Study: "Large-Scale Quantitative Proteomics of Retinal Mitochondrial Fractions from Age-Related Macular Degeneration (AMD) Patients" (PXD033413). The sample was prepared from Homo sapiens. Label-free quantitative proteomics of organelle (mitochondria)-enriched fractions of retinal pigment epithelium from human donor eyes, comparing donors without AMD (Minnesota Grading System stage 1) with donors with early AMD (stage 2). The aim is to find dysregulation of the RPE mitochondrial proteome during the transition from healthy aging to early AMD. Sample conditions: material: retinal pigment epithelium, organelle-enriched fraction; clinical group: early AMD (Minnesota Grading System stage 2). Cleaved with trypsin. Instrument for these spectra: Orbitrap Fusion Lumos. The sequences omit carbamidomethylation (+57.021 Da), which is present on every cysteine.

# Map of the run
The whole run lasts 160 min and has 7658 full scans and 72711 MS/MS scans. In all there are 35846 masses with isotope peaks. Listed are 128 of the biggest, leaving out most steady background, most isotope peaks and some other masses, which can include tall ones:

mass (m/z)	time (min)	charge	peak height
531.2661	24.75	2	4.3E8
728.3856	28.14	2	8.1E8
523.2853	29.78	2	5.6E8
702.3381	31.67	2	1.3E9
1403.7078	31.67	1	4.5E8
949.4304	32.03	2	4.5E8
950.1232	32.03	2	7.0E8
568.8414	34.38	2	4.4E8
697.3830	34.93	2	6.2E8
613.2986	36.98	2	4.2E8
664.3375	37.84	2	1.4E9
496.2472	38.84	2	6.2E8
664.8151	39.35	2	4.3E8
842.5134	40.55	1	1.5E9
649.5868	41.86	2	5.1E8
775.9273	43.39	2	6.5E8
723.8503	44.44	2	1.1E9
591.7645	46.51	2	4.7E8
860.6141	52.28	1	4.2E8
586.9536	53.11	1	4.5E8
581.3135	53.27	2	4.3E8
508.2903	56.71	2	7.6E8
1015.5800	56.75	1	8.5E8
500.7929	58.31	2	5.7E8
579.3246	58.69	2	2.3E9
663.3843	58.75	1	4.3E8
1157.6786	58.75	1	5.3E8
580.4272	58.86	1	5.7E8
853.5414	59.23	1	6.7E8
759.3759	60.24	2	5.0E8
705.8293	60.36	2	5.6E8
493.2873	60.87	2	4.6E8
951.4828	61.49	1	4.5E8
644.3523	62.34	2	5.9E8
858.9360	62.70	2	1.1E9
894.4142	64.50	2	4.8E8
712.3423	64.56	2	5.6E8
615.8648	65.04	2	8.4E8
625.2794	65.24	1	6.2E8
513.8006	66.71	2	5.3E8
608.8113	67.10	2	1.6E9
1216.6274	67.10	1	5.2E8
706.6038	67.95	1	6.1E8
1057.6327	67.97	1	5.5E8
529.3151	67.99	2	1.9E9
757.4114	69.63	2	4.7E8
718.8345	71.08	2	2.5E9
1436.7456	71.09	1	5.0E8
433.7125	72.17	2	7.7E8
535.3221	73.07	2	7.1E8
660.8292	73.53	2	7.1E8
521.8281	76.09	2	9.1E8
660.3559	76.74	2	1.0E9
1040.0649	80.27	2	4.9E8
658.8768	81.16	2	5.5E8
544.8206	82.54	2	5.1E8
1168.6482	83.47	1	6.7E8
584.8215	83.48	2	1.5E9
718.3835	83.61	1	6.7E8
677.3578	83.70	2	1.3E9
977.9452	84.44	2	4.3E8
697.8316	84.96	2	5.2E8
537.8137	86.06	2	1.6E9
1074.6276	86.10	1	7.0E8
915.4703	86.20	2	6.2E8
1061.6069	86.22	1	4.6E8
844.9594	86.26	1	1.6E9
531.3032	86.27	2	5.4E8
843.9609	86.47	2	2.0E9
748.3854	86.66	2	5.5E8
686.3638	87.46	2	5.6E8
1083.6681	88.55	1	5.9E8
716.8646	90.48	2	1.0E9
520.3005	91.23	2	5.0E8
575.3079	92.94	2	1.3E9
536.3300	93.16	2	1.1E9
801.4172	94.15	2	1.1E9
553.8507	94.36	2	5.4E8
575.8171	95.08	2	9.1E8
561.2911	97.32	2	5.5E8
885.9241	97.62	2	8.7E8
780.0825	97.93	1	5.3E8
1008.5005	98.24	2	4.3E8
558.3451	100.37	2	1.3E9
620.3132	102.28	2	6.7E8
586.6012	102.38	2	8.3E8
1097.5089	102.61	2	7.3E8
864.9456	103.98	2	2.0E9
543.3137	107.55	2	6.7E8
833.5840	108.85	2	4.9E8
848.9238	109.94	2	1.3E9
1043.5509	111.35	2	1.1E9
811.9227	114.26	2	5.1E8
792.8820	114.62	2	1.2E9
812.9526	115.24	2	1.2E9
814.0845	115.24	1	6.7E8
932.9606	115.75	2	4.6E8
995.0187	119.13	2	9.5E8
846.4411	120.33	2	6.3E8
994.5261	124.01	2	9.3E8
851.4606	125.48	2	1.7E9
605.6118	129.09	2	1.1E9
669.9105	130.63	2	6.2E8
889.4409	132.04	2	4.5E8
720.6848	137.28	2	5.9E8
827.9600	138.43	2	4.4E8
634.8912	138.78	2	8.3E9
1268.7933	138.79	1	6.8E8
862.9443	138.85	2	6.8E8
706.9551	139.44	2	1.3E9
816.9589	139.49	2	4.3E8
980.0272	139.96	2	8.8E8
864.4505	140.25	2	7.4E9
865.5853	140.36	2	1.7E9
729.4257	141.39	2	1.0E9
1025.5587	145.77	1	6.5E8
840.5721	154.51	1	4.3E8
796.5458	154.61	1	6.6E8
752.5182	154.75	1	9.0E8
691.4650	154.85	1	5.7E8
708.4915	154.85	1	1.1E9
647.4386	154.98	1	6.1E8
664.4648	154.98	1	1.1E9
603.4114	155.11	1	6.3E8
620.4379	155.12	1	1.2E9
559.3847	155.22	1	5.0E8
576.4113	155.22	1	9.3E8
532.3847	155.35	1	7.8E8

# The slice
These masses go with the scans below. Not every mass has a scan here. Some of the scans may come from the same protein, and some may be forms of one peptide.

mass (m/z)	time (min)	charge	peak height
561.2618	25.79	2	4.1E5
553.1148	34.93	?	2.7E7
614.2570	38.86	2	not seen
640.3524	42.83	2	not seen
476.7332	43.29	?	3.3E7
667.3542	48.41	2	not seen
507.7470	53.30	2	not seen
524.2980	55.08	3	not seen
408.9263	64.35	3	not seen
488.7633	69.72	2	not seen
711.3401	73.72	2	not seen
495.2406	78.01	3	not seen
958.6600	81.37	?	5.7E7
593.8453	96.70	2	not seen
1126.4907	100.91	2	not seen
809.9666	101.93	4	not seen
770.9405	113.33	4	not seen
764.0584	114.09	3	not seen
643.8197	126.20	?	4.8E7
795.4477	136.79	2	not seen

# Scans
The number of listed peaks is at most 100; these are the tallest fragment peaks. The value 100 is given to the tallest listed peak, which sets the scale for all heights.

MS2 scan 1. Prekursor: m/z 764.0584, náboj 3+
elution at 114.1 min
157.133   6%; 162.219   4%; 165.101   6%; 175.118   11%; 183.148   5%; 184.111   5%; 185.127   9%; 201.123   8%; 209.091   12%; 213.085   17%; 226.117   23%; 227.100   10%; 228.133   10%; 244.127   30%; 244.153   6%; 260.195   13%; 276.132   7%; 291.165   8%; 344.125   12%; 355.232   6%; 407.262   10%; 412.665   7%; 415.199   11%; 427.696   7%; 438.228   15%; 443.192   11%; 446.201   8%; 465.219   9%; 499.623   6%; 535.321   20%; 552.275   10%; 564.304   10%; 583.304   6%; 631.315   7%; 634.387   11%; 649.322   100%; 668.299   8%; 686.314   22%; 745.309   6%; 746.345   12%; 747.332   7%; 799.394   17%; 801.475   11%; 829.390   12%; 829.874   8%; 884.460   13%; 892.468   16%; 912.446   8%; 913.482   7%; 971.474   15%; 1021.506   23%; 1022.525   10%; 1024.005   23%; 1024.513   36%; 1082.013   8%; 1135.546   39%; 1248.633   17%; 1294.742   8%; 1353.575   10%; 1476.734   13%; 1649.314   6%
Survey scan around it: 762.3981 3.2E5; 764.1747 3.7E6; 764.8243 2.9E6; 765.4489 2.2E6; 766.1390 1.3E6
Best candidate: KDPDMVKDIINEEEVQFLK, probability 99%
From: Alanine--tRNA ligase, cytoplasmic (AARS1, P49588)
Ion assignments:
- 1135.546: y_9
- 1024.513: b_9-H2O
- 244.127: b_2
- 226.117: b_2-H2O
- 1021.506: y_8
- 1024.005: y_17++
- 686.314: b_6
- 535.321: y_4
- 1248.633: y_10
- 213.085: internal-DP
- 892.468: y_7
- 438.228: y_7-NH3++
- 260.195: y_2
- 1476.734: y_12
- 344.125: internal-PDM
- 443.192: internal-PDMV
- 634.387: y_5
- 228.133: internal-IN
- 227.100: b_2-NH3
- 407.262: y_3
- 465.219: b_8++
- 668.299: b_6-H2O
- 276.132: internal-QF

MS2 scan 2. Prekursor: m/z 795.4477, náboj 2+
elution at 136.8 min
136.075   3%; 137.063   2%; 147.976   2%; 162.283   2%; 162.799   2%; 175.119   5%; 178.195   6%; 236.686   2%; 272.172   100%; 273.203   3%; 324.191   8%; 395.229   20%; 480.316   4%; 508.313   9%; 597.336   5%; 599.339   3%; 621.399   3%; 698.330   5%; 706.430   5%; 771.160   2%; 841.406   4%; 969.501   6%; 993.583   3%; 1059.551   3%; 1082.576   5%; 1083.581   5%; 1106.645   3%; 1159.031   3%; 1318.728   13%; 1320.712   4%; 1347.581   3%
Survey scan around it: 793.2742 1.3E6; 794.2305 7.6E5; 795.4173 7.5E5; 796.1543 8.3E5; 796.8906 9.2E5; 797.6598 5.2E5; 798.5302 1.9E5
Best candidate: (pyro)-QLVAILKEDLPDPR, probability 99%
From: Cone cGMP-specific 3',5'-cyclic phosphodiesterase subunit alpha' (PDE6C, P51160)
Ion assignments:
- 272.172: y_2
- 395.229: b_4
- 1318.728: b_12
- 508.313: b_5
- 324.191: b_3
- 969.501: y_8
- 1083.581: y_9 13C
- 1082.576: y_9
- 597.336: y_5
- 175.119: y_1
- 480.316: a_5
- 841.406: y_7
- 1106.645: b_10
- 621.399: b_6

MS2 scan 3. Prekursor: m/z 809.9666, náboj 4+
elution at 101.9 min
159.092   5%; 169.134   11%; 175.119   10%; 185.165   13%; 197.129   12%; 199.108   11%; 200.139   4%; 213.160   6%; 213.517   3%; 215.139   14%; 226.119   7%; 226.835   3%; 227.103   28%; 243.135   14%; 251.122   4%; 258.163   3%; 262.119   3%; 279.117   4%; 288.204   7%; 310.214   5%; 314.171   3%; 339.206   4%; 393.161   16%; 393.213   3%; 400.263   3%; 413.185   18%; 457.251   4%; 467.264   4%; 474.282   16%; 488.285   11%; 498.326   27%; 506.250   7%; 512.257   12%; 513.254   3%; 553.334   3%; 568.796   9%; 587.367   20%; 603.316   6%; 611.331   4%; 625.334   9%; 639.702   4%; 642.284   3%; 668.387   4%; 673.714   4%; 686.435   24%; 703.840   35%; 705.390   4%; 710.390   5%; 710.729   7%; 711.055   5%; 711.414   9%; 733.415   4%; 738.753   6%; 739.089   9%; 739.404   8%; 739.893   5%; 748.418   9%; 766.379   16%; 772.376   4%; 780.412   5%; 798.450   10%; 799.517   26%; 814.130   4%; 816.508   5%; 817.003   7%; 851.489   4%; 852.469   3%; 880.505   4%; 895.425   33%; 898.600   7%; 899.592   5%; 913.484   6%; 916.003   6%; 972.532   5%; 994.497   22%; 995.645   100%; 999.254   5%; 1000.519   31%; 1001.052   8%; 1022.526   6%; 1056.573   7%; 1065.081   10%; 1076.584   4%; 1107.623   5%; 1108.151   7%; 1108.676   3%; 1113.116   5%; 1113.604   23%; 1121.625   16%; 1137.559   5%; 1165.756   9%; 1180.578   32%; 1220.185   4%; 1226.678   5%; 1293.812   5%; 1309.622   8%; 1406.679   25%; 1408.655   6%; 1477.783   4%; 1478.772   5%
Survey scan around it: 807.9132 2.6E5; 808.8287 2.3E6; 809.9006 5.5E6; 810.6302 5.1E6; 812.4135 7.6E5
Best candidate: IEASKNELHNLLDKPQLQGIPVLVLGNKR, probability 99%
From: ADP-ribosylation factor-like protein 8A (ARL8A, Q96BM9)
Ion assignments:
- 995.645: y_9
- 498.326: y_9++
- 799.517: y_7
- 686.435: y_6
- 587.367: y_5
- 474.282: y_4
- 1121.625: b_20++
- 243.135: b_2
- 215.139: a_2
- 1065.081: b_19++
- 175.119: y_1
- 568.796: b_10++
- 1165.756: y_11
- 625.334: b_11++
- 739.404: b_13++
- 898.600: y_8
- 710.729: b_19+++ 13C
- 1056.573: b_19-NH3++
- 817.003: y_15++ 13C
- 1108.151: y_20++
- 916.003: b_16++
- 1022.526: b_9
- 1113.116: b_20-NH3++
- 816.508: y_15++
- 1293.812: y_12
- 972.532: b_17++
- 710.390: b_19+++
- 1477.783: b_13
- 339.206: internal-PQL
- 457.251: y_4-NH3
- 467.264: internal-PQLQ
- 772.376: b_7
- 400.263: y_7++
- 314.171: b_3
Likely also present: IVPEWVEYDAEIR [z=2] - b_2 213.160, y_2 288.204, b_3 310.214, y_4 488.285, y_5 603.316, y_6 766.379, y_7 895.425, y_8 994.497, y_9 1180.578, y_10 1309.622, y_11 1406.679

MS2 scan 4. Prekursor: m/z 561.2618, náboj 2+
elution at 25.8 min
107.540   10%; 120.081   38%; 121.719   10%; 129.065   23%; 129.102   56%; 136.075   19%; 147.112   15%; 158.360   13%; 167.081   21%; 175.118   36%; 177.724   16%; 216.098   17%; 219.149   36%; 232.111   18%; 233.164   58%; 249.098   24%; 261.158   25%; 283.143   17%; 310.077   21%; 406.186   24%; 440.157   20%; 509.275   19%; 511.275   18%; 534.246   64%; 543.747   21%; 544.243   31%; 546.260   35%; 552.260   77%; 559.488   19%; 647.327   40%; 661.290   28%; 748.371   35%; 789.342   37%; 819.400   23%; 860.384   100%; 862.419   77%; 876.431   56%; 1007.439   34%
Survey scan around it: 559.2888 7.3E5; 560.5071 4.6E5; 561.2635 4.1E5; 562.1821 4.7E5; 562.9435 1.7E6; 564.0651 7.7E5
Best candidate: QMNTLQCAR, probability 99%
From: Solute carrier family 25 member 33 (SLC25A33, Q9BSK2)
Ion assignments:
- 862.419: y_7
- 552.260: prec-H2O++
- 534.246: y_4
- 647.327: y_5
- 175.118: y_1
- 748.371: y_6
- 406.186: y_3
- 232.111: a_2

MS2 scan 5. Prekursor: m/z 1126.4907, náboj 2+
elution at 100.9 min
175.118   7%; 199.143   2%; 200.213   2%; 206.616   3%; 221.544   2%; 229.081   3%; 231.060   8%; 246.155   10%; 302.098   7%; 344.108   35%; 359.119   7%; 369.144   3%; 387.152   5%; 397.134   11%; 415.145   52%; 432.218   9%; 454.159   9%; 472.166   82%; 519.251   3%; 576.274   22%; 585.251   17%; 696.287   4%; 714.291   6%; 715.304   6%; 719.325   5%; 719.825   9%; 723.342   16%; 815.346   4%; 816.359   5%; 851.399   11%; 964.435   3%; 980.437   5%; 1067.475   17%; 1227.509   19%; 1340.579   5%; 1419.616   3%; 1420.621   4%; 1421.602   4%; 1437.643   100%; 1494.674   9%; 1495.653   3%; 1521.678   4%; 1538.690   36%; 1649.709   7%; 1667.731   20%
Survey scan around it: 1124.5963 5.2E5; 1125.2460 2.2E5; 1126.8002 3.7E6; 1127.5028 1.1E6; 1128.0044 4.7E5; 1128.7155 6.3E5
Best candidate: (ac)-ADDAGLETPLCSEQFGSGEAR, probability 99%
From: RUS family member 1 (RUSF1, Q96GQ5)
Ion assignments:
- 1437.643: y_13
- 472.166: b_5
- 415.145: b_4
- 1538.690: y_14
- 344.108: b_3
- 576.274: y_6
- 1667.731: y_15
- 1227.509: y_11
- 585.251: b_6
- 1067.475: y_10
- 723.342: y_7
- 397.134: b_4-H2O
- 851.399: y_8
- 246.155: y_2
- 432.218: y_4
- 454.159: b_5-H2O
- 231.060: internal-DD
- 359.119: internal-DDAG
- 175.118: y_1
- 302.098: internal-DDA
- 1649.709: y_15-H2O
- 715.304: internal-PLCSEQ
- 714.291: b_7
- 980.437: y_9
- 719.325: y_13++
- 1340.579: y_12
- 387.152: a_4
- 815.346: b_8
- 1420.621: y_13-NH3
- 696.287: b_7-H2O
- 229.081: b_2
- 1419.616: y_13-H2O
- 519.251: y_5

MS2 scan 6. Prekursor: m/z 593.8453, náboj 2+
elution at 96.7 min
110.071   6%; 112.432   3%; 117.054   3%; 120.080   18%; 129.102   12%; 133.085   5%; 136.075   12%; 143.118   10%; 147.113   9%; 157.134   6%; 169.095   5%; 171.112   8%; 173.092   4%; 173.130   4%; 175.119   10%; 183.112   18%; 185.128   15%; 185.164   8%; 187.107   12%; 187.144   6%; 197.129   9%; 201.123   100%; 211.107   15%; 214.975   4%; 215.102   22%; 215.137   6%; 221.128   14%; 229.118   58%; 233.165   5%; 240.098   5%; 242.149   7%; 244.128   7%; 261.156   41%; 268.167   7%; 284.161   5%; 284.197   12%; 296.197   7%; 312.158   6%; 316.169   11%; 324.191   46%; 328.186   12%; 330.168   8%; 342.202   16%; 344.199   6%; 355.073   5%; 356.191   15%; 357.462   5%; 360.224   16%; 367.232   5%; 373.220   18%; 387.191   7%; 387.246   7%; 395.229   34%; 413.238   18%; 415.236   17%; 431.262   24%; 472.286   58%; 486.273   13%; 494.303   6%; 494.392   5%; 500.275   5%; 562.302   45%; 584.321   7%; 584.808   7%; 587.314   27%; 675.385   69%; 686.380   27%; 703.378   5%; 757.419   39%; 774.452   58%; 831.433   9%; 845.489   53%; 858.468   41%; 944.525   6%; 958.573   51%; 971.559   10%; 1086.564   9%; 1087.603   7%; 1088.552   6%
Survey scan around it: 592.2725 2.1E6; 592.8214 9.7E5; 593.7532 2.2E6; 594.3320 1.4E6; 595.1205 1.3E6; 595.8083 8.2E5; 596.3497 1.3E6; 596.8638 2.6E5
Best candidate: EVLAVIMAVNK, probability 99%
From: Cone cGMP-specific 3',5'-cyclic phosphodiesterase subunit alpha' (PDE6C, P51160)
Ion assignments:
- 201.123: a_2
- 675.385: y_6
- 229.118: b_2
- 774.452: y_7
- 845.489: y_8
- 958.573: y_9
- 324.191: b_3-H2O
- 562.302: y_5
- 261.156: y_2
- 757.419: y_7-NH3
- 395.229: b_4-H2O
- 431.262: y_4
- 413.238: b_4
- 415.236: internal-AVIM
- 342.202: b_3
- 360.224: y_3
- 211.107: b_2-H2O
- 185.128: internal-LA
- 284.197: internal-VLA
- 129.102: y_1-H2O
- 316.169: internal-IMA
- 143.118: internal-AV-CO
- 147.113: y_1
- 171.112: internal-AV
- 244.128: y_2-NH3
- 157.134: internal-LA-CO
- 344.199: internal-VIM

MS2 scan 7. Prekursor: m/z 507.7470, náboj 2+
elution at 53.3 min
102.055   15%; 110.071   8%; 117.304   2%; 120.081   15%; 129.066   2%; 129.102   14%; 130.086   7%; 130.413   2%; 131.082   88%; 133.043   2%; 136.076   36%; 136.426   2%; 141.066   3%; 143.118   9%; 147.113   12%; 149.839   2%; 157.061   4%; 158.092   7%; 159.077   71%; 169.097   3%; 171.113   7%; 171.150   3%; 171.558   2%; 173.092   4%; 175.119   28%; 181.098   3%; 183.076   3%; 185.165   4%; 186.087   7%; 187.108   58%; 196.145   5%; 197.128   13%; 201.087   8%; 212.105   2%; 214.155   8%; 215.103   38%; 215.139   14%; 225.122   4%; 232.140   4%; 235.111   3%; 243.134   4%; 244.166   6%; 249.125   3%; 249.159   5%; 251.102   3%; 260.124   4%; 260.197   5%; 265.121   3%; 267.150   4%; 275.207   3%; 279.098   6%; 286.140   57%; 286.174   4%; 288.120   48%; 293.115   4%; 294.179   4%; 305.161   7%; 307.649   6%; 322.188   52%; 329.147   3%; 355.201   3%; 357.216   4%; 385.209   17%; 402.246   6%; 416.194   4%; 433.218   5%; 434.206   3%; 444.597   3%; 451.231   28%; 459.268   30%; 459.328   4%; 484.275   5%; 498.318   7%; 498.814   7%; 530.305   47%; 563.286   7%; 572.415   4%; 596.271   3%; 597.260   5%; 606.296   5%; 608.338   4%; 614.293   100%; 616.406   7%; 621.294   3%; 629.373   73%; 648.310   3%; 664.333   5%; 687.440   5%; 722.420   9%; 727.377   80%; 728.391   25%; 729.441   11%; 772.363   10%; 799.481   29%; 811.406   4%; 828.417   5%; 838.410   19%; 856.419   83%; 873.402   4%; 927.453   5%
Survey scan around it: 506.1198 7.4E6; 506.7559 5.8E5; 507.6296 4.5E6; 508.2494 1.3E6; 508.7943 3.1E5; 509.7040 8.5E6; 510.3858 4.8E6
Best candidate: SAELYEFR, probability 99%
From: Cone cGMP-specific 3',5'-cyclic phosphodiesterase subunit alpha' (PDE6C, P51160)
Ion assignments:
- 614.293: y_4
- 131.082: a_2
- 856.419: y_6
- 727.377: y_5
- 159.077: b_2
- 322.188: y_2
- 288.120: b_3
- 136.076: imm. Y
- 451.231: y_3
- 175.119: y_1
- 838.410: y_6-H2O
- 120.081: imm. F
- 102.055: imm. E
- 215.139: internal-EL-CO
- 201.087: internal-AE
- 305.161: y_2-NH3
- 158.092: y_1-NH3
- 307.649: y_4++
- 597.260: y_4-NH3
- 433.218: y_3-H2O
- 927.453: y_7
- 225.122: internal-EL-H2O
- 173.092: internal-AE-CO
- 243.134: internal-EL
- 260.124: a_3
- 293.115: internal-YE
- 141.066: b_2-H2O
- 434.206: y_3-NH3
- 265.121: internal-YE-CO
- 183.076: internal-AE-H2O

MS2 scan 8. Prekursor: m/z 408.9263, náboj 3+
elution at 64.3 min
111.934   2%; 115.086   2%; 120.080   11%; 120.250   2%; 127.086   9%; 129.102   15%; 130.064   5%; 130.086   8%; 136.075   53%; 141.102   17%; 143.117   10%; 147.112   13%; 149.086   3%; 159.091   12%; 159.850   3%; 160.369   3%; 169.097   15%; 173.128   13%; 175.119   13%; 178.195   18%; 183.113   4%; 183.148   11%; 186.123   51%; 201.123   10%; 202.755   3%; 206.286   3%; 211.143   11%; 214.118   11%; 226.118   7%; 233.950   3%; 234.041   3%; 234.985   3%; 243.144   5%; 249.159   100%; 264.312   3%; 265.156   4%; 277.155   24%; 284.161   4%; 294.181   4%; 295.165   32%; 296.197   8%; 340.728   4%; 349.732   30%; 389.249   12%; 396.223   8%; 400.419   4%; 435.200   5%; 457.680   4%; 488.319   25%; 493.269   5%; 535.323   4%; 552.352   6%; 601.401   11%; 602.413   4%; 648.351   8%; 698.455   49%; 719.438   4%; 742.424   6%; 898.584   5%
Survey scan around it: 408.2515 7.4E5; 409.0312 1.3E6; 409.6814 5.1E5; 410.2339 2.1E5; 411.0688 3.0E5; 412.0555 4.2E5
Best candidate: NVLSLPIVNKK, probability 99%
From: Cone cGMP-specific 3',5'-cyclic phosphodiesterase subunit alpha' (PDE6C, P51160)
Ion assignments:
- 186.123: a_2
- 698.455: y_6
- 349.732: y_6++
- 488.319: y_4
- 129.102: y_1-H2O
- 147.112: y_1
- 389.249: y_3
- 214.118: b_2
- 601.401: y_5
- 130.086: y_1-NH3
- 396.223: b_4-H2O
- 552.352: internal-PIVNK
- 719.438: b_7-H2O

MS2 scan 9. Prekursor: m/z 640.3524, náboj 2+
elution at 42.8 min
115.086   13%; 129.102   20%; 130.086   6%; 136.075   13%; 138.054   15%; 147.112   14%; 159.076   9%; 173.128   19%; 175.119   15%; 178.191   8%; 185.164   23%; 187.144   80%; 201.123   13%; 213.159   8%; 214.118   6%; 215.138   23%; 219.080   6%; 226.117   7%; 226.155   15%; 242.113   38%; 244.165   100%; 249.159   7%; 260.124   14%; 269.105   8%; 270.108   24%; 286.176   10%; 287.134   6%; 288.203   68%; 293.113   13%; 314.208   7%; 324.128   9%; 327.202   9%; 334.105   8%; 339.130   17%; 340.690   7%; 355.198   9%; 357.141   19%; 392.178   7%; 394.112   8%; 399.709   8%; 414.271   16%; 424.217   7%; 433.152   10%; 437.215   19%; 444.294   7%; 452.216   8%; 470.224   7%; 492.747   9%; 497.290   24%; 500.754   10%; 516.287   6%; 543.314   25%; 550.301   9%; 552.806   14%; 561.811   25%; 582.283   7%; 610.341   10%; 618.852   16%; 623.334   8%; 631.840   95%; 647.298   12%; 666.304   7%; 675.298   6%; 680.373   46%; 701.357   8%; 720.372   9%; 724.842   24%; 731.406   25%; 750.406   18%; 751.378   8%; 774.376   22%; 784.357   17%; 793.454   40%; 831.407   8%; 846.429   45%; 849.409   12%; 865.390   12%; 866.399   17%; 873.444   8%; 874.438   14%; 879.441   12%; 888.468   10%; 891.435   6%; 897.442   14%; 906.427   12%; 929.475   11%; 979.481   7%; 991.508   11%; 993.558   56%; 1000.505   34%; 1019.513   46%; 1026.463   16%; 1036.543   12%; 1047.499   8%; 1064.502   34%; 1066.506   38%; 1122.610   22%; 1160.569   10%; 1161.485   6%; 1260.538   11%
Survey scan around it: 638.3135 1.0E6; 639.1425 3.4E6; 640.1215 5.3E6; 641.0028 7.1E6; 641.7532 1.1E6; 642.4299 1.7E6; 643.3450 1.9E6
Best candidate: no peptide assigned

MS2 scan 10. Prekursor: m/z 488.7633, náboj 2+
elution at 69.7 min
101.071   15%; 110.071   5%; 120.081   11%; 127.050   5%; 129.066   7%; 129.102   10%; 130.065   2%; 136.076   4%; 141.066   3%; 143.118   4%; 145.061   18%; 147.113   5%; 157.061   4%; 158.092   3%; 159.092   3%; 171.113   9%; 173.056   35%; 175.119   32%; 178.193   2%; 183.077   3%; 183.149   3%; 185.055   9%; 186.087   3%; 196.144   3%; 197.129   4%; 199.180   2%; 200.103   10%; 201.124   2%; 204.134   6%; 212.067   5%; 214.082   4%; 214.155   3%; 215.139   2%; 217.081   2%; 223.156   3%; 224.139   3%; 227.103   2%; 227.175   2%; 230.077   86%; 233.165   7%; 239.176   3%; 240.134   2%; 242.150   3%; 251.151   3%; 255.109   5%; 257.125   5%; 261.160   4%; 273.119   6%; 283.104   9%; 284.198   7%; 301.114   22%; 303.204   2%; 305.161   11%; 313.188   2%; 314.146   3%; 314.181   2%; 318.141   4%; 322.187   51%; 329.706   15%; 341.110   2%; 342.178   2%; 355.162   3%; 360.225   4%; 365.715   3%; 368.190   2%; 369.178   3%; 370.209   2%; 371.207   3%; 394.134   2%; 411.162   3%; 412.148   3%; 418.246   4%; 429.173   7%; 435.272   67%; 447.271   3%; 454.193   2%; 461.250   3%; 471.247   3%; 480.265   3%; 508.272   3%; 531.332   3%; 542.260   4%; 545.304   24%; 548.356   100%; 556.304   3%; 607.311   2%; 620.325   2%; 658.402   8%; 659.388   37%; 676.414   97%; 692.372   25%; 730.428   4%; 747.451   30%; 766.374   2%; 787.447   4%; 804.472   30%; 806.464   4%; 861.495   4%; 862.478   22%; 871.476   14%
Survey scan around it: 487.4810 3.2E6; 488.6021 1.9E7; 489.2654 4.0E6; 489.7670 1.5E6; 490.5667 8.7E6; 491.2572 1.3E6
Best candidate: DGGAQLLFR, probability 99%
From: Anoctamin-10 (ANO10, Q9NW15)
Ion assignments:
- 548.356: y_4
- 676.414: y_5
- 230.077: b_3
- 435.272: y_3
- 322.187: y_2
- 659.388: y_5-NH3
- 173.056: b_2
- 175.119: y_1
- 804.472: y_7
- 747.451: y_6
- 301.114: b_4
- 145.061: a_2
- 101.071: imm. Q
- 120.081: imm. F
- 305.161: y_2-NH3
- 200.103: internal-AQ
- 283.104: b_4-H2O
- 129.066: internal-GA
- 233.165: internal-LF-CO
- 429.173: b_5
- 273.119: a_4
- 257.125: internal-GAQ
- 212.067: b_3-H2O
- 418.246: y_3-NH3
- 261.160: internal-LF
- 787.447: y_7-NH3
- 542.260: b_6
- 861.495: y_8
- 730.428: y_6-NH3
- 186.087: internal-GGA
- 242.150: internal-QL
- 365.715: y_6-NH3++
- 411.162: b_5-H2O
- 158.092: y_1-NH3
- 214.155: internal-QL-CO
- 412.148: b_5-NH3
- 531.332: y_4-NH3
- 314.146: internal-GGAQ
- 313.188: internal-AQL
- 370.209: internal-GAQL
- 227.175: internal-LL
- 199.180: internal-LL-CO

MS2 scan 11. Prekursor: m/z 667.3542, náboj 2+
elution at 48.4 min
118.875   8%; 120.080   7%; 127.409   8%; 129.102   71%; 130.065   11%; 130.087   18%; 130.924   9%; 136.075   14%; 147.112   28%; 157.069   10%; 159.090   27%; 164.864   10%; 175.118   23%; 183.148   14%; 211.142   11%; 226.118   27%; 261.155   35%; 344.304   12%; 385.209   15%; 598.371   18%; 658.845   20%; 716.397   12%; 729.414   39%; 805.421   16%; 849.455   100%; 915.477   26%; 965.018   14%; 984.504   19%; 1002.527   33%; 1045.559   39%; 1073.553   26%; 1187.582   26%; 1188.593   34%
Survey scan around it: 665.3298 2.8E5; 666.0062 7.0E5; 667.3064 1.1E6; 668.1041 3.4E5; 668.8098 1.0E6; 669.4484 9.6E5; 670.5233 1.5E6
Best candidate: RSQILMWSANK, probability 99%
From: Cone cGMP-specific 3',5'-cyclic phosphodiesterase subunit alpha' (PDE6C, P51160)
Ion assignments:
- 129.102: y_1-H2O
- 1045.559: a_9
- 729.414: b_6
- 261.155: y_2
- 1188.593: b_10 13C
- 1002.527: b_8
- 147.112: y_1
- 159.090: imm. W
- 915.477: b_7
- 1187.582: b_10
- 1073.553: b_9
- 658.845: prec-NH3++
- 984.504: b_8-H2O
- 598.371: b_5
- 130.087: y_1-NH3

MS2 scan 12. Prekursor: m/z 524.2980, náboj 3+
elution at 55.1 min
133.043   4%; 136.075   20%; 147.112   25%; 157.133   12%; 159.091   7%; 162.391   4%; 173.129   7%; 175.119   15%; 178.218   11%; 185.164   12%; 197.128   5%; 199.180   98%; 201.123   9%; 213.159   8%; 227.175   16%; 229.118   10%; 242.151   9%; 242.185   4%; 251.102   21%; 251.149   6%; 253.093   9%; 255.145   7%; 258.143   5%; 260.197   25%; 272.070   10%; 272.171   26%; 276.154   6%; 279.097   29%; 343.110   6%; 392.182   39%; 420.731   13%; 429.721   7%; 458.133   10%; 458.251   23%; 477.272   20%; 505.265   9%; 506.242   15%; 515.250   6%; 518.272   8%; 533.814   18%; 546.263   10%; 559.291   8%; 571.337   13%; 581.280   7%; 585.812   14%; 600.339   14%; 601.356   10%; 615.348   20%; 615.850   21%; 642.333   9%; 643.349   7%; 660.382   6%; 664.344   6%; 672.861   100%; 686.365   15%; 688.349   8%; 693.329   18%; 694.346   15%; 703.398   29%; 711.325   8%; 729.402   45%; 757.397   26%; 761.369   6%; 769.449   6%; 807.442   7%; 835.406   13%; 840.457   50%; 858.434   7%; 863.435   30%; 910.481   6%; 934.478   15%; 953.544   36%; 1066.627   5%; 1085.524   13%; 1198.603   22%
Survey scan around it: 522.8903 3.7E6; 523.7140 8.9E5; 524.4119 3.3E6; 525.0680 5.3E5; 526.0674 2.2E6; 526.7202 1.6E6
Best candidate: IIDYILHGKEEIK, probability 99%
From: Cone cGMP-specific 3',5'-cyclic phosphodiesterase subunit alpha' (PDE6C, P51160)
Ion assignments:
- 672.861: y_11++
- 199.180: a_2
- 840.457: y_7
- 729.402: y_12++
- 392.182: internal-IDY
- 953.544: y_8
- 279.097: internal-DY
- 703.398: y_6
- 147.112: y_1
- 260.197: y_2
- 251.102: internal-DY-CO
- 615.850: y_10++ 13C
- 136.075: imm. Y
- 615.348: y_10++
- 477.272: y_8++
- 533.814: y_9++
- 227.175: b_2
- 686.365: y_6-NH3
- 600.339: b_5-H2O
- 420.731: y_7++
- 229.118: internal-ID
- 505.265: b_4
- 201.123: internal-ID-CO
- 664.344: y_11-NH3++
- 251.149: internal-LH
- 1066.627: y_9
- 258.143: internal-KE
- 242.185: y_2-H2O

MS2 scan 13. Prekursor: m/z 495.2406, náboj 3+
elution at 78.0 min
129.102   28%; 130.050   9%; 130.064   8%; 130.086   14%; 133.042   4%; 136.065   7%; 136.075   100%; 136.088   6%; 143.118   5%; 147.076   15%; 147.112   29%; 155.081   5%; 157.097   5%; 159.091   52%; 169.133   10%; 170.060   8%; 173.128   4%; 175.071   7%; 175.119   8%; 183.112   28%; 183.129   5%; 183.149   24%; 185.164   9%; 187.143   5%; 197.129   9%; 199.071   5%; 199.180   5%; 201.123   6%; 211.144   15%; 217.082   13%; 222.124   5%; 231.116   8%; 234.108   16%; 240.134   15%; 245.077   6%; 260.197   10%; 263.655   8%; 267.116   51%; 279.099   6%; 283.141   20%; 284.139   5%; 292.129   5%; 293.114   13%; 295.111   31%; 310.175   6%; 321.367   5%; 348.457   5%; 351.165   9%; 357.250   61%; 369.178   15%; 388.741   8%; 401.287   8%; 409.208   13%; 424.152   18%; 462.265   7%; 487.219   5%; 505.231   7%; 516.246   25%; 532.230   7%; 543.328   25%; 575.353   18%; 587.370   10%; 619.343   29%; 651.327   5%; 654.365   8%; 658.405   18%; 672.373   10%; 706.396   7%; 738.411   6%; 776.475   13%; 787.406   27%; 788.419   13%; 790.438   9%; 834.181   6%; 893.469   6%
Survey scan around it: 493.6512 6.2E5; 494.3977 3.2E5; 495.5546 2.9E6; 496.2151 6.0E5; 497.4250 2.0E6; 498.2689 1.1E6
Best candidate: EKEFYDEWPIK, probability 99%
From: Cone cGMP-specific 3',5'-cyclic phosphodiesterase subunit alpha' (PDE6C, P51160)
Ion assignments:
- 136.075: imm. Y
- 357.250: y_3
- 159.091: imm. W
- 147.112: y_1
- 129.102: y_1-H2O
- 787.406: y_6
- 543.328: y_4
- 516.246: b_4-H2O
- 369.178: b_3-H2O
- 240.134: b_2-H2O
- 130.086: y_1-NH3
- 260.197: y_2
- 672.373: y_5
- 654.365: y_5-H2O
- 263.655: y_4-NH3++

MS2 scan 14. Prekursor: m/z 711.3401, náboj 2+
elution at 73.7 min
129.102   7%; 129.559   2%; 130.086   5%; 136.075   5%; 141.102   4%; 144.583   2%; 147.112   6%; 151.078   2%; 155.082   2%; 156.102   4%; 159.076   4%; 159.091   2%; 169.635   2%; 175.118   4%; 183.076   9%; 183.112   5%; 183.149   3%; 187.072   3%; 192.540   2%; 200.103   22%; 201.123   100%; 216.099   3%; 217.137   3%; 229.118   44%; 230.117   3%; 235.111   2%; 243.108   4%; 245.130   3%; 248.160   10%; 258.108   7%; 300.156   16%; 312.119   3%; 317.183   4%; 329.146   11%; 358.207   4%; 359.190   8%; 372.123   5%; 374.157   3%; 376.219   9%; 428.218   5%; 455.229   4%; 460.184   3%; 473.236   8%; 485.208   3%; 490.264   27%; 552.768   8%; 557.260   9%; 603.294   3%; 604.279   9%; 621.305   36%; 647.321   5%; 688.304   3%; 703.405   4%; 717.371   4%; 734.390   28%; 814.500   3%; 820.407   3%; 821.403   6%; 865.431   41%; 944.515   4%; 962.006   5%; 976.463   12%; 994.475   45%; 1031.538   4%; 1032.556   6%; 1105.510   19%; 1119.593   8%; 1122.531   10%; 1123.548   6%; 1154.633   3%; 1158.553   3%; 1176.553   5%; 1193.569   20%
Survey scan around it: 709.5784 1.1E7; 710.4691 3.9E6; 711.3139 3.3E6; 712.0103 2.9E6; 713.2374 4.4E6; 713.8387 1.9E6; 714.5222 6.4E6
Best candidate: DIAQEMLMNQTK, probability 99%
From: Cone cGMP-specific 3',5'-cyclic phosphodiesterase subunit alpha' (PDE6C, P51160)
Ion assignments:
- 201.123: a_2
- 994.475: y_8
- 229.118: b_2
- 865.431: y_7
- 621.305: y_5
- 734.390: y_6
- 490.264: y_4
- 200.103: internal-AQ
- 1193.569: y_10
- 1105.510: y_9-NH3
- 300.156: b_3
- 976.463: y_8-H2O
- 329.146: internal-AQE
- 1122.531: y_9
- 248.160: y_2
- 557.260: b_5
- 604.279: y_5-NH3
- 376.219: y_3
- 552.768: y_9-H2O++
- 473.236: y_4-NH3
- 359.190: y_3-NH3
- 258.108: internal-QE
- 129.102: y_1-H2O
- 147.112: y_1
- 130.086: y_1-NH3
- 1176.553: y_10-NH3
- 428.218: b_4
- 243.108: internal-NQ
- 358.207: y_3-H2O
- 717.371: y_6-NH3
- 460.184: internal-AQEM
- 603.294: y_5-H2O
- 688.304: b_6

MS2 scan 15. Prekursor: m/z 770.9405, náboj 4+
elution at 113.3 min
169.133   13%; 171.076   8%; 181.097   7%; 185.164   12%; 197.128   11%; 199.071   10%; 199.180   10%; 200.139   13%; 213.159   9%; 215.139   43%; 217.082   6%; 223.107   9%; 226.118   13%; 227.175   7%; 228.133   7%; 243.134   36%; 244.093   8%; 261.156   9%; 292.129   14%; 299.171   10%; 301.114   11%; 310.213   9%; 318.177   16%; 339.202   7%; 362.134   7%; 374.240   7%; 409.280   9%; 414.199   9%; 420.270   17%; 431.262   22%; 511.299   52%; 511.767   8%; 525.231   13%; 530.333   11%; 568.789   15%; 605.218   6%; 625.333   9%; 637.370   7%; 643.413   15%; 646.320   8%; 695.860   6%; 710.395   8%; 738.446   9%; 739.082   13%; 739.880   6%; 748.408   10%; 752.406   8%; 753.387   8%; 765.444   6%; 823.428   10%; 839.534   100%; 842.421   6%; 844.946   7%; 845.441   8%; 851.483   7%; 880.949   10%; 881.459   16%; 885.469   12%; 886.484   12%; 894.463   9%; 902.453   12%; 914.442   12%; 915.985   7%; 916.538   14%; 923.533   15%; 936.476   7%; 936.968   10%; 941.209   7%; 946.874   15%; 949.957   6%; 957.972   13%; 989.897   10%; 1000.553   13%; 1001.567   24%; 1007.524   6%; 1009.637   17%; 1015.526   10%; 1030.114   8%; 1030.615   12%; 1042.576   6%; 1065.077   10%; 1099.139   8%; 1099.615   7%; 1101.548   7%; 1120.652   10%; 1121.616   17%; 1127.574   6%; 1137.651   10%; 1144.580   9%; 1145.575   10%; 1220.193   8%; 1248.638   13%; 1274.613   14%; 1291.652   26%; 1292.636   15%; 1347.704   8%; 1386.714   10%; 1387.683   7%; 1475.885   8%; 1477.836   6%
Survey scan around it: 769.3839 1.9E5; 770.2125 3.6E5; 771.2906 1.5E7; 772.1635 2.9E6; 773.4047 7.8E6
Compared with scan 3, the neutral mass is about 156.10 Da lighter. Shared peaks include scan 3's b_2, b_10++, b_11++, b_16++, b_19++, b_19+++ and b_20++. Moved by the same mass: scan 3's y_4 to 318.177 (y_3 here), y_5 to 431.262 (y_4 here), y_6 to 530.333 (y_5 here), y_7 to 643.413 (y_6 here), y_9 to 839.534 (y_8 here).
Best candidate: IEASKNELHNLLDKPQLQGIPVLVLGNK, probability 99%
From: ADP-ribosylation factor-like protein 8A (ARL8A, Q96BM9)
Ion assignments:
- 839.534: y_8
- 215.139: a_2
- 243.134: b_2
- 431.262: y_4
- 1121.616: b_20++
- 420.270: y_8++
- 1009.637: y_10
- 318.177: y_3
- 568.789: b_10++
- 946.874: y_26+++
- 643.413: y_6
- 916.538: y_17++
- 1030.615: y_19++ 13C
- 885.469: b_8
- 530.333: y_5
- 1120.652: y_11-NH3
- 1065.077: b_19++
- 989.897: y_27+++
- 299.171: internal-LQG
- 310.213: internal-IPV
- 625.333: b_11++
- 261.156: y_2
- 409.280: internal-PVLV
- 738.446: y_14++
- 511.767: b_9++
- 1030.114: y_19++
- 1475.885: y_14
- 710.395: b_19+++
- 851.483: y_23+++
- 339.202: internal-PQL
- 915.985: b_16++
- 637.370: internal-PQLQGI

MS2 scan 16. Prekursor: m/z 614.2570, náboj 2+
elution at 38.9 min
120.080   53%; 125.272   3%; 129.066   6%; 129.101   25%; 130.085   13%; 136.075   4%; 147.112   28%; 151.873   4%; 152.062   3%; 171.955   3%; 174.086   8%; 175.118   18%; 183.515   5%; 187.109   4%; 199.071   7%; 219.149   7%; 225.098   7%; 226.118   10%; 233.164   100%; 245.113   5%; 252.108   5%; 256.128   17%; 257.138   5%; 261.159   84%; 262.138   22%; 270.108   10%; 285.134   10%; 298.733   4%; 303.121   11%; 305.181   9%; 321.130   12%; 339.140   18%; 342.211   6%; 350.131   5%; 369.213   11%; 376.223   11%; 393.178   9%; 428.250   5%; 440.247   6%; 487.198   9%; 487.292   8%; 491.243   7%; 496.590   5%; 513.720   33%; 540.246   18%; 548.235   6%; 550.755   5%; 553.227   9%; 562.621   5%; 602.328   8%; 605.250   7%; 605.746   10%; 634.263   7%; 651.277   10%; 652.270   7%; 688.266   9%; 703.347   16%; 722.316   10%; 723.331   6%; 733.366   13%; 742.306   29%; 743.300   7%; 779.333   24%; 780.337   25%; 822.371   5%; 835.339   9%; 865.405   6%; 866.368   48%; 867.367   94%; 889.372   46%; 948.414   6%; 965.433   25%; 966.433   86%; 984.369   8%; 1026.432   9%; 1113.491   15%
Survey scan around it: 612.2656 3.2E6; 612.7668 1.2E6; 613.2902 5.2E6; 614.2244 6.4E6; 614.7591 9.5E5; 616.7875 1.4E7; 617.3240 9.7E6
Best candidate: NSHFSDFMDK, probability 99%
From: Cone cGMP-specific 3',5'-cyclic phosphodiesterase subunit alpha' (PDE6C, P51160)
Ion assignments:
- 120.080: imm. F
- 889.372: y_7
- 513.720: y_8++
- 742.306: y_6
- 147.112: y_1
- 129.101: y_1-H2O
- 262.138: y_2
- 339.140: b_3
- 540.246: y_4
- 130.085: y_1-NH3
- 321.130: b_3-H2O
- 605.746: prec-NH3++
- 393.178: y_3
- 1026.432: y_8
- 688.266: b_6
- 835.339: b_7
- 174.086: a_2
- 605.250: prec-H2O++
- 548.235: y_9-H2O++
- 350.131: internal-FSD
- 245.113: y_2-NH3
Likely also present: LFVSGACDASAK [z=2] - b_2 261.159, y_3 305.181, y_5 491.243, y_6 651.277, y_7 722.316, y_8 779.333, y_9 866.368, y_10 965.433

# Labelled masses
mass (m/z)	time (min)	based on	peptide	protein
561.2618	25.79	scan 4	QMNTLQCAR	SLC25A33
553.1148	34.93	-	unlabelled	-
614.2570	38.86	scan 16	NSHFSDFMDK	PDE6C
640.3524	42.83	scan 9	unlabelled	-
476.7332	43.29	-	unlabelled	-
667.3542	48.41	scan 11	RSQILMWSANK	PDE6C
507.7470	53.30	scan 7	SAELYEFR	PDE6C
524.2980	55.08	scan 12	IIDYILHGKEEIK	PDE6C
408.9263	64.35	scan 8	NVLSLPIVNKK	PDE6C
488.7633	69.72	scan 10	DGGAQLLFR	ANO10
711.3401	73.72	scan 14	DIAQEMLMNQTK	PDE6C
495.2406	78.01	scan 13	EKEFYDEWPIK	PDE6C
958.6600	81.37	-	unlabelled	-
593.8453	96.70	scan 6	EVLAVIMAVNK	PDE6C
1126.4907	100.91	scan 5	(ac)-ADDAGLETPLCSEQFGSGEAR	RUSF1
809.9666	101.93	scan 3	IEASKNELHNLLDKPQLQGIPVLVLGNKR	ARL8A
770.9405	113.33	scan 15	IEASKNELHNLLDKPQLQGIPVLVLGNK	ARL8A
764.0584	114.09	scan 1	KDPDMVKDIINEEEVQFLK	AARS1
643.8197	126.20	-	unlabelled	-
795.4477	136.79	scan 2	(pyro)-QLVAILKEDLPDPR	PDE6C

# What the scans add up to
- Scans 2, 6, 7, 8, 11, 12, 13, 14 and 16: 9 peptides of Cone cGMP-specific 3',5'-cyclic phosphodiesterase subunit alpha' (PDE6C, P51160). These scans cover residues 161-170, 189-199, 239-249, 287-297, 320-332, 386-396, 450-461 and 489-510 of its 858 residues.
- Scans 3 and 15: 2 peptides of ADP-ribosylation factor-like protein 8A (ARL8A, Q96BM9). These scans cover residues 104-132 of its 186 residues.